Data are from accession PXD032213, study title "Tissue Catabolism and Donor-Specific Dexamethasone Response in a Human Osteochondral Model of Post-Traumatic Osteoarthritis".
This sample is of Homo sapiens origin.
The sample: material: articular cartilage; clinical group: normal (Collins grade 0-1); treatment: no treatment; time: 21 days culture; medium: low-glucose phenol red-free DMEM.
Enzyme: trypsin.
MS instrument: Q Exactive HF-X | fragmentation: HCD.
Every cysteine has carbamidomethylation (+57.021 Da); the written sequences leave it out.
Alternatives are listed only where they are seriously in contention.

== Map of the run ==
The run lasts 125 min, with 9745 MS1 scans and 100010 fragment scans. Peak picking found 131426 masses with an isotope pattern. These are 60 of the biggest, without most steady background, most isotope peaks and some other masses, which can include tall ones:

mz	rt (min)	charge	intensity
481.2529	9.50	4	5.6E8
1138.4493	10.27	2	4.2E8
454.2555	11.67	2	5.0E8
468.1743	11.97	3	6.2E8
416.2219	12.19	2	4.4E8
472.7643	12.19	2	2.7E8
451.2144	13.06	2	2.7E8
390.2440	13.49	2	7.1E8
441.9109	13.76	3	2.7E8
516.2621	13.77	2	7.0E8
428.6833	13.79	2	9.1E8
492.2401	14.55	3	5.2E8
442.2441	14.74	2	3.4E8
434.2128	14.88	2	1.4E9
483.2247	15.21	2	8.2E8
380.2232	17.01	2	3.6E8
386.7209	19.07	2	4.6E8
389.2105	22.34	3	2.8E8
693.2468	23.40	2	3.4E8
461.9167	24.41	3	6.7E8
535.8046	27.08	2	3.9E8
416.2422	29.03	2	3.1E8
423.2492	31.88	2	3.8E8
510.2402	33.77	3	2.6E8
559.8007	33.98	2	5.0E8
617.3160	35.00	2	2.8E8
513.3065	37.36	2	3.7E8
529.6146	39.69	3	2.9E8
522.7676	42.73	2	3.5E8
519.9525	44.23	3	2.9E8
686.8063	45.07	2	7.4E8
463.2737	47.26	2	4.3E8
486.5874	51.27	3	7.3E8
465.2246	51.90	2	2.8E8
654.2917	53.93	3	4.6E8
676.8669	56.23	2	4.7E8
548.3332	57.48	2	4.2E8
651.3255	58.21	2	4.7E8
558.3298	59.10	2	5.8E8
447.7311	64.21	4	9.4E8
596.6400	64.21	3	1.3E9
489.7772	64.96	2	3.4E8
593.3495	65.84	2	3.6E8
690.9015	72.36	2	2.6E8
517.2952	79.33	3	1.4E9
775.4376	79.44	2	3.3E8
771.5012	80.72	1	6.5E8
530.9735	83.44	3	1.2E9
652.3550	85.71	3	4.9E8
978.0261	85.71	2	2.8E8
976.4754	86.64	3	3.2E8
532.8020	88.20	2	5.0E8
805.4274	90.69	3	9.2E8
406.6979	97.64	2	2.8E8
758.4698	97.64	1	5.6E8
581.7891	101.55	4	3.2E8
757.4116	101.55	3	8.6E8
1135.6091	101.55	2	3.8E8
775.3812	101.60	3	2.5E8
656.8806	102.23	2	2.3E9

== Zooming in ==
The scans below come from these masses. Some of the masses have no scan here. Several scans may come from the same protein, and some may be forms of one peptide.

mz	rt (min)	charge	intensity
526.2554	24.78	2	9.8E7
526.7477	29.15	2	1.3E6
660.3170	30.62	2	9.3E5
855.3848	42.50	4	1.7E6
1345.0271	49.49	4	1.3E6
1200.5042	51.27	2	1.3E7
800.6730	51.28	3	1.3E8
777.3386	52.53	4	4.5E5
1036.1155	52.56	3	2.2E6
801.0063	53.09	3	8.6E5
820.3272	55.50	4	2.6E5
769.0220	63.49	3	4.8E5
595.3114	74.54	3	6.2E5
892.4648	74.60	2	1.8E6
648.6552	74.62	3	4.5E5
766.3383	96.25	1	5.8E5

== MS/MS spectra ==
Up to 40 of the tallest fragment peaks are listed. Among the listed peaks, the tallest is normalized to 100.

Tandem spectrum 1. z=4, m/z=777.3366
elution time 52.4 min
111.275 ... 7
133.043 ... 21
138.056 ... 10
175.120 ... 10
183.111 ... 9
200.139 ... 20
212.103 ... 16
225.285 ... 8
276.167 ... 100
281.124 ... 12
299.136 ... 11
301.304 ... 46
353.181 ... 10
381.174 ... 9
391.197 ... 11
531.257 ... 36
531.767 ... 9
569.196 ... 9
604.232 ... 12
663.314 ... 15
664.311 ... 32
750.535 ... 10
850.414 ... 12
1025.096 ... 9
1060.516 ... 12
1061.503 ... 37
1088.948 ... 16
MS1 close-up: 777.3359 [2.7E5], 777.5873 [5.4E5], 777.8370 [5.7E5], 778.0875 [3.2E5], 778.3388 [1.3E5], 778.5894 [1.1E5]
Fragment matches:
C(cam) immonium 133.043
y1 175.120
a2 200.139
PN internal 212.103
y2 276.167
PNS-18 internal 281.124
PNS internal 299.136
y3 391.197
y9^2+ 531.257
b5 604.232
y5 664.311
y7 850.414
y9 1061.503
Match: QVCTDINECETGQHNCVPNSVCIN[Deamidated]TR
Assignment confidence: probable
Protein: Cartilage oligomeric matrix protein (COMP, P49747)

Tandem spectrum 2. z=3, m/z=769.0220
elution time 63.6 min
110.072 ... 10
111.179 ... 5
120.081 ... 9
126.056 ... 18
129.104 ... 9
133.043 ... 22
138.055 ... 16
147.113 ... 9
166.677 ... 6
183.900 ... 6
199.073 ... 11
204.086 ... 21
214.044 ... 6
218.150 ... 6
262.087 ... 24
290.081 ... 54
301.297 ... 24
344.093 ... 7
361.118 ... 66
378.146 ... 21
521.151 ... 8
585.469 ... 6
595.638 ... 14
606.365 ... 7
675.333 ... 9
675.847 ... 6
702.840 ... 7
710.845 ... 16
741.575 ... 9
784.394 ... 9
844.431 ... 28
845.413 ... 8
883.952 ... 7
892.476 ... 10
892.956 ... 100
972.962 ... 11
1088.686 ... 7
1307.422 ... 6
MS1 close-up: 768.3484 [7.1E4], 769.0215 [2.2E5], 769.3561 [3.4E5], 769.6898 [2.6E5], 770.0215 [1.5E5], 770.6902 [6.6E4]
Fragment matches:
H immonium 110.072
F immonium 120.081
y1-18 129.104
a1 133.043
y1 147.113
y2 218.150
a2 262.087
b2 290.081
b3 361.118
b4 521.151
y6 606.365
y17^2+ 844.431
y18-18^2+ 883.952
y18^2+ 892.956
y19^2+ 972.962
Match: CEACPPGYSGPTHQ[Deamidated]GVGLAFAK
Assignment confidence: favoured
Protein: Cartilage oligomeric matrix protein (COMP, P49747), if the peptide is right

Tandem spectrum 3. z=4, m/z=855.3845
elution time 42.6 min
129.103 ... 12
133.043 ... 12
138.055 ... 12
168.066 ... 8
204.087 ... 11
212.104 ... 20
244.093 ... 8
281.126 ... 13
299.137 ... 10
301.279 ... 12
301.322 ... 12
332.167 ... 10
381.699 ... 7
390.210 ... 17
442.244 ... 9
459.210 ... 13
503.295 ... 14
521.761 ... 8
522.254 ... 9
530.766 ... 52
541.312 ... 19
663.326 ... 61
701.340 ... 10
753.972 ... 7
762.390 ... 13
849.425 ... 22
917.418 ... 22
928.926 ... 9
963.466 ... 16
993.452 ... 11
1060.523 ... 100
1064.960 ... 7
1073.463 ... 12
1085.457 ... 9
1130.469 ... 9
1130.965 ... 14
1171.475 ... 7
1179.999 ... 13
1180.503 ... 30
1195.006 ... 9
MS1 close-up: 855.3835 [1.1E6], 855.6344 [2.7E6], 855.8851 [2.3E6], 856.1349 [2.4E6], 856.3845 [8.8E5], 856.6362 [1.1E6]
Fragment matches:
C(cam) immonium 133.043
PN internal 212.104
NE internal 244.093
PNS-18 internal 281.126
PNS internal 299.137
y5^2+ 332.167
y6^2+ 381.699
y3 390.210
b4 442.244
b8^2+ 459.210
y4 503.295
y9-18^2+ 521.761
y9-17^2+ 522.254
y9^2+ 530.766
b5 541.312
y5 663.326
b6 701.340
b19^3+ 753.972
y6 762.390
y7 849.425
b8 917.418
y16^2+ 928.926
y8 963.466
y17^2+ 993.452
y9 1060.523
y18-17^2+ 1064.960
y18^2+ 1073.463
b19^2+ 1130.469
b19^2+ 13C 1130.965
b20-17^2+ 1171.475
b20^2+ 1179.999
b20^2+ 13C 1180.503
y20^2+ 1195.006
Match: ANKQVCTDINECETGQHNCVPNSVCINTR
Assignment confidence: secure
Protein: Cartilage oligomeric matrix protein (COMP, P49747)

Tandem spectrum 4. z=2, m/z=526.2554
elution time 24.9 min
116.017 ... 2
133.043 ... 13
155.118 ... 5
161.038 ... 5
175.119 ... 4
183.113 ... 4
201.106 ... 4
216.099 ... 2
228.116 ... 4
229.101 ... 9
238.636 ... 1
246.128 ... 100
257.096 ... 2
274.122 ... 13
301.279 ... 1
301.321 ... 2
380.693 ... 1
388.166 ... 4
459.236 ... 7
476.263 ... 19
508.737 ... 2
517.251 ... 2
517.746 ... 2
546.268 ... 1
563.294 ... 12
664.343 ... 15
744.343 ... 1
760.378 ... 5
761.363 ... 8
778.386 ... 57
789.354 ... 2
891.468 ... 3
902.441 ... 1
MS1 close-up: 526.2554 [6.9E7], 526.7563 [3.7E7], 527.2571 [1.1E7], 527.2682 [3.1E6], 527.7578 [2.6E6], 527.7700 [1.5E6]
Fragment matches:
a1 133.043
y1 175.119
NT internal 216.099
y4^2+ 238.636
a2 246.128
b2 274.122
y7-18^2+ 380.693
b3 388.166
y4-17 459.236
y4 476.263
precursor-18^2+ 517.251
precursor-17^2+ 517.746
y5-17 546.268
y5 563.294
y6 664.343
y7-18 760.378
y7-17 761.363
y7 778.386
y8 891.468
Match: CINTSPGFR
Assignment confidence: secure
Protein: Cartilage oligomeric matrix protein (COMP, P49747)

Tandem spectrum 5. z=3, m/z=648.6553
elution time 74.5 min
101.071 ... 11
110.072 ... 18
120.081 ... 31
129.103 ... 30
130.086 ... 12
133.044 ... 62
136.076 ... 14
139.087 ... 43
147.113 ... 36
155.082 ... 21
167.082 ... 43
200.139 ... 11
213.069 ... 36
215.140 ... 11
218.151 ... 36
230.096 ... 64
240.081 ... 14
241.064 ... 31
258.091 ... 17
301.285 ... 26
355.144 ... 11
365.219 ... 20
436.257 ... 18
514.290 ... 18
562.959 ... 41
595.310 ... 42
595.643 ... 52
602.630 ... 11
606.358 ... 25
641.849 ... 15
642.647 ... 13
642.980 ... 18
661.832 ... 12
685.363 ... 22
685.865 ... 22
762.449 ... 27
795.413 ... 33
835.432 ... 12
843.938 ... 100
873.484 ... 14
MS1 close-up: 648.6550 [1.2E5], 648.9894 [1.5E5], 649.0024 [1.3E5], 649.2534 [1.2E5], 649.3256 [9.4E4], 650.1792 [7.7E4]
Fragment matches:
Q immonium 101.071
H immonium 110.072
F immonium 120.081
y1-18 129.103
y1-17 130.086
a1 133.044
Y immonium 136.076
y1 147.113
PG internal 155.082
y2-18 200.139
y2 218.151
a2 230.096
b2-18 240.081
b2 258.091
b3 355.144
y3 365.219
y4 436.257
y10^2+ 514.290
y17^3+ 562.959
y18^3+ 595.310
y18^3+ 13C 595.643
y6 606.358
y13^2+ 641.849
precursor-18^3+ 642.647
precursor-17^3+ 642.980
y14^2+ 685.363
y14^2+ 13C 685.865
y8 762.449
y16^2+ 795.413
y17-17^2+ 835.432
y17^2+ 843.938
y9-17 873.484
Match: CPPGYSGPTHQGVGLAFAK
Assignment confidence: secure
Protein: Cartilage oligomeric matrix protein (COMP, P49747)

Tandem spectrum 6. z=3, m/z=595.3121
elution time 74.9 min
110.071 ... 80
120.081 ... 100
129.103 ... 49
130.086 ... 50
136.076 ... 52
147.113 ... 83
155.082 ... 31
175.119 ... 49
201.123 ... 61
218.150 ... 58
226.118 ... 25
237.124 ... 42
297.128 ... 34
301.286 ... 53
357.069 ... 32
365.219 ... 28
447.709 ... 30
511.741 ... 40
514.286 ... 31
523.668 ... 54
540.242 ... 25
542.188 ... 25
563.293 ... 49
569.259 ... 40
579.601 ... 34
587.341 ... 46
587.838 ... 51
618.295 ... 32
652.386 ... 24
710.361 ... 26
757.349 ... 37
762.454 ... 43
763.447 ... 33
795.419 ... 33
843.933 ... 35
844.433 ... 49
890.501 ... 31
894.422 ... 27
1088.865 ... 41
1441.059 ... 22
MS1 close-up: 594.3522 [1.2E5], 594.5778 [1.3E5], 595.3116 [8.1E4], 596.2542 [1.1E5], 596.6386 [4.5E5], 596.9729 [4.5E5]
Against scan 5, this peptide measures about 160.03 Da lighter. The peaks in common include scan 5's y1, y2, y3, y8, y10^2+, y16^2+ and y17^2+.
Fragment matches:
H immonium 110.071
F immonium 120.081
y1-18 129.103
y1-17 130.086
Y immonium 136.076
y1 147.113
PG internal 155.082
y2-17 201.123
y2 218.150
y3 365.219
b9^2+ 447.709
b10^2+ 511.741
y10^2+ 514.286
b11^2+ 540.242
b13^2+ 618.295
b15^2+ 710.361
b8 757.349
y8 762.454
y16^2+ 795.419
y17^2+ 843.933
y17^2+ 13C 844.433
y9 890.501
b9 894.422
Match: PPGYSGPTHQGVGLAFAK
Assignment confidence: secure
Protein: Cartilage oligomeric matrix protein (COMP, P49747)

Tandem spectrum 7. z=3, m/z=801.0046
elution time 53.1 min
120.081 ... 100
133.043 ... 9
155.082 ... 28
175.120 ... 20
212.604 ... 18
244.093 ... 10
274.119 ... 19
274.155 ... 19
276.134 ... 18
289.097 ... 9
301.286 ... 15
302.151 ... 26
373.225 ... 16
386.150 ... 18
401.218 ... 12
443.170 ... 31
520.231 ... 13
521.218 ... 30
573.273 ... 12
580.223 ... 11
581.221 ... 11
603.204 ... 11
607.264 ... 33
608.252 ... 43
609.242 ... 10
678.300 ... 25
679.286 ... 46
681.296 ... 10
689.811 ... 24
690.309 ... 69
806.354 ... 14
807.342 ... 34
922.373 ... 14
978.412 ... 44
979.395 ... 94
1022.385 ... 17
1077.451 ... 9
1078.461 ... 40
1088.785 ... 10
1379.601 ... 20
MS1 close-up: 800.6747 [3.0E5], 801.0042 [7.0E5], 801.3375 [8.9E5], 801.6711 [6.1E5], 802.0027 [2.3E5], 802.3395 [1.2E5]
Fragment matches:
F immonium 120.081
C(cam) immonium 133.043
GP internal 155.082
y1 175.120
DQ internal 244.093
b3-18 274.119
FQ internal 276.134
QC internal 289.097
PGF internal 302.151
PCQ internal 386.150
PGFV internal 401.218
QCGP internal 443.170
y4 521.218
PGFVGD internal 573.273
b5 580.223
y5 608.252
y6 679.286
y13-18^2+ 681.296
y13^2+ 690.309
y7 807.342
y8 922.373
y9 979.395
b9 1022.385
y10 1078.461
y13 1379.601
Match: GSFQCGPCQPGFVGDQASGCQ[Deamidated]R
Assignment confidence: favoured
Next best: GSFQCGPCQPGFVGDQ[Deamidated]ASGCQR, outside chance
Protein: Cartilage oligomeric matrix protein (COMP, P49747)

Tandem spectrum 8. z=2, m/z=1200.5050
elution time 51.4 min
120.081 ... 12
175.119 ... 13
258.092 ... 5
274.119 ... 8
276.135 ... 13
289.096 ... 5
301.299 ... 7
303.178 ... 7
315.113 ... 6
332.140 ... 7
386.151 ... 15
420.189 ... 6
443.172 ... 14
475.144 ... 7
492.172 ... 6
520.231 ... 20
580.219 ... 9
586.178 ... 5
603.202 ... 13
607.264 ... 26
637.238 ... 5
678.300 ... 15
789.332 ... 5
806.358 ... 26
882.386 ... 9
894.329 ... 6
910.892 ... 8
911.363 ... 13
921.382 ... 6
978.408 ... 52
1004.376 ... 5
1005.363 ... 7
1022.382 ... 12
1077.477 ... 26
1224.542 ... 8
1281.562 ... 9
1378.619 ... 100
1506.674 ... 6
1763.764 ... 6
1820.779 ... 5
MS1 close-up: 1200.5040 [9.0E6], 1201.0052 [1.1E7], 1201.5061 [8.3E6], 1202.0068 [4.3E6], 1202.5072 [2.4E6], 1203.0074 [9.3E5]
Fragment matches:
F immonium 120.081
y1 175.119
PC internal 258.092
b3-18 274.119
FQ internal 276.135
QC internal 289.096
y2 303.178
CGP internal 315.113
PCQ internal 386.151
b4 420.189
QCGP internal 443.172
CGPC internal 475.144
y4 520.231
b5 580.219
y5 607.264
b6 637.238
y6 678.300
y7-17 789.332
y7 806.358
y16^2+ 882.386
b8 894.329
y17^2+ 910.892
y8 921.382
y9 978.408
b9-18 1004.376
b9-17 1005.363
b9 1022.382
y10 1077.477
y11 1224.542
y12 1281.562
y13 1378.619
y14 1506.674
y16 1763.764
y17 1820.779
Match: GSFQCGPCQPGFVGDQASGCQR
Assignment confidence: secure
Protein: Cartilage oligomeric matrix protein (COMP, P49747)

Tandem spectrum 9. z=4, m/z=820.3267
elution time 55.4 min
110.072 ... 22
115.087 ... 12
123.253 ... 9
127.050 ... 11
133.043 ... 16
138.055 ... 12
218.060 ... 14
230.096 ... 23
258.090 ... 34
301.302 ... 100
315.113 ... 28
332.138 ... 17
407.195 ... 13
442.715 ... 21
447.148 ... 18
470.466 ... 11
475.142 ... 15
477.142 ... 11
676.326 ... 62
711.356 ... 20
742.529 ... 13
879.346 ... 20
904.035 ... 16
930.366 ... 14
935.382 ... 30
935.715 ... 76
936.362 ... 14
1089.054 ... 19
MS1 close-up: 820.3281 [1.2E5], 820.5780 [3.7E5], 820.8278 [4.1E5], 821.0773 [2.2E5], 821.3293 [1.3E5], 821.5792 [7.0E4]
Fragment matches:
H immonium 110.072
a1 133.043
b2 218.060
b3 315.113
y6^2+ 407.195
y7^2+ 442.715
a4 447.148
b4 475.142
y5 676.326
y23^3+ 879.346
b9-18 930.366
y25^3+ 935.382
y25^3+ 13C 935.715
Match: CGPCPAGFTGN[Deamidated]GSHCTDVNECN[Deamidated]AHPCFPR
Assignment confidence: uncertain
Next best: CGPCPAGFTGN[Deamidated]GSHCTDVN[Deamidated]ECNAHPCFPR, outside chance; CGPCPAGFTGN[Deamidated]GSHCTDVNECNAHPCFPR as its M+1 isotope, outside chance; CGPCPAGFTGNGSHCTDVN[Deamidated]ECN[Deamidated]AHPCFPR, outside chance
Protein: Cartilage oligomeric matrix protein (COMP, P49747), if the peptide is right

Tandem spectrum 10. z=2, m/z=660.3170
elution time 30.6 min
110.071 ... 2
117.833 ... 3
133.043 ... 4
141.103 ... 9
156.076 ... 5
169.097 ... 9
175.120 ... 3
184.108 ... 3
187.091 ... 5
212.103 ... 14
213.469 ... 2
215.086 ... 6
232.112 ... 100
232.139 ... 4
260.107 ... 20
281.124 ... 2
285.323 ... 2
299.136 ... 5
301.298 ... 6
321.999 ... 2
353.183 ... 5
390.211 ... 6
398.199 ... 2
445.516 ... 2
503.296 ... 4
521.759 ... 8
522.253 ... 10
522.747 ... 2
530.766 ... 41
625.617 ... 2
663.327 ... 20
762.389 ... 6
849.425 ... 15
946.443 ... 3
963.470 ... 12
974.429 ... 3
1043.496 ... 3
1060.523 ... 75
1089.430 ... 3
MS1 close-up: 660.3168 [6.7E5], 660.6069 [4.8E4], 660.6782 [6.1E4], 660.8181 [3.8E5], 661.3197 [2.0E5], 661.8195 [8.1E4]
Compared with scan 3, the neutral mass is about 2098.89 Da lighter. The peaks in common include that scan's y3, y4, y5, y6, y7, y8, y9 and y9^2+.
Fragment matches:
a1 133.043
y1 175.120
PN-28 internal 184.108
PN internal 212.103
a2 232.112
b2 260.107
PNS-18 internal 281.124
PNS internal 299.136
y3 390.211
y4 503.296
y9-18^2+ 521.759
y9-17^2+ 522.253
y9^2+ 530.766
y5 663.327
y6 762.389
y7 849.425
y8-17 946.443
y8 963.470
y9-17 1043.496
y9 1060.523
Match: CVPNSVCINTR
Assignment confidence: secure
Protein: Cartilage oligomeric matrix protein (COMP, P49747)

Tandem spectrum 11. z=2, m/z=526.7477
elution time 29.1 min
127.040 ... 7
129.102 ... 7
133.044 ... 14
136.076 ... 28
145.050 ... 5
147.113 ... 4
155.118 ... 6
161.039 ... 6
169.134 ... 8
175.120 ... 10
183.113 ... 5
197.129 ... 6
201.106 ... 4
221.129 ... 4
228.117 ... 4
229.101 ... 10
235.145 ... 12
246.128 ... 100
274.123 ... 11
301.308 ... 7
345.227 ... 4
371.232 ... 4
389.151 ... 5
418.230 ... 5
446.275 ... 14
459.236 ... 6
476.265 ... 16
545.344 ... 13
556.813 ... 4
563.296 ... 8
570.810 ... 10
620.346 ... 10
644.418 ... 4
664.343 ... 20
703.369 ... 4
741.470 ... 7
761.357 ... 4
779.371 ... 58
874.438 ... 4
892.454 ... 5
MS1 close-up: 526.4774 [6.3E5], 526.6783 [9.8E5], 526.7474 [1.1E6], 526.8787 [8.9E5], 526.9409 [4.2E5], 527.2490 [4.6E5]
Relative to scan 4, the neutral mass is about 0.98 Da heavier. The peaks in common include scan 4's b2, y1, y4, y5 and y6. Shifted by that mass: that scan's b3 to 389.151, y7 to 779.371, y8 to 892.454.
Fragment matches:
a1 133.044
y1 175.120
a2 246.128
b2 274.123
b3 389.151
y4-17 459.236
y4 476.265
y5 563.296
y6 664.343
y7-18 761.357
y7 779.371
y8-18 874.438
y8 892.454
Match: CIN[Deamidated]TSPGFR
Assignment confidence: secure
Protein: Cartilage oligomeric matrix protein (COMP, P49747)

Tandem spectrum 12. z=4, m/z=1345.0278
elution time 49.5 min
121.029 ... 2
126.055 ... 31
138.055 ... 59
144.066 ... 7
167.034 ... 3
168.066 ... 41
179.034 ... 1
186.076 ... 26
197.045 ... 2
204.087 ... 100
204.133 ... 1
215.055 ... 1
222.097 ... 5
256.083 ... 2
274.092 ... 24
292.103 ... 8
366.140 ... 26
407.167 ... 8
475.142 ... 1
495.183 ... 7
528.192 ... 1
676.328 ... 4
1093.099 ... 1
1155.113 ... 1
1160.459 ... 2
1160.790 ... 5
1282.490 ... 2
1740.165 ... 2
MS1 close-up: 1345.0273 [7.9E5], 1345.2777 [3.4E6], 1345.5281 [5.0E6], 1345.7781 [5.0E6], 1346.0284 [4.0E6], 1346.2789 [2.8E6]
Fragment matches: no ion series assigned
Match: unknown

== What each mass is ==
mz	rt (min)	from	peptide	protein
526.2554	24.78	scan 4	CINTSPGFR	COMP
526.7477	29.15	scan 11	CIN[Deamidated]TSPGFR	COMP
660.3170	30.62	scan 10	CVPNSVCINTR	COMP
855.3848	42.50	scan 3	ANKQVCTDINECETGQHNCVPNSVCINTR	COMP
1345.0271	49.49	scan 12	unlabelled	-
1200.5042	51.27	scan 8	GSFQCGPCQPGFVGDQASGCQR	COMP
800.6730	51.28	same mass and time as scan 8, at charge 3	GSFQCGPCQPGFVGDQASGCQR	COMP
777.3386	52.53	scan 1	QVCTDINECETGQHNCVPNSVCIN[Deamidated]TR	COMP
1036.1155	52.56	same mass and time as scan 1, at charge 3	QVCTDINECETGQHNCVPNSVCIN[Deamidated]TR	COMP
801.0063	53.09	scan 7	GSFQCGPCQPGFVGDQASGCQ[Deamidated]R (site uncertain)	COMP
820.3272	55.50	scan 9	CGPCPAGFTGN[Deamidated]GSHCTDVNECN[Deamidated]AHPCFPR (only a guess)	COMP, if the peptide is right
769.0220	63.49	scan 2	CEACPPGYSGPTHQ[Deamidated]GVGLAFAK (uncertain)	COMP, if the peptide is right
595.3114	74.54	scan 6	PPGYSGPTHQGVGLAFAK	COMP
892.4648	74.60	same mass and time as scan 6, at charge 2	PPGYSGPTHQGVGLAFAK	COMP
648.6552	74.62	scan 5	CPPGYSGPTHQGVGLAFAK	COMP
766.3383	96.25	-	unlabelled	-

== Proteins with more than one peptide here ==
- Scans 1, 3, 4, 5, 6, 7, 8, 10 and 11: 7 peptides of Cartilage oligomeric matrix protein (COMP, P49747). These scans cover residues 142-150 and 154-223 of its 757 residues. Scans 2 and 9 may belong here too.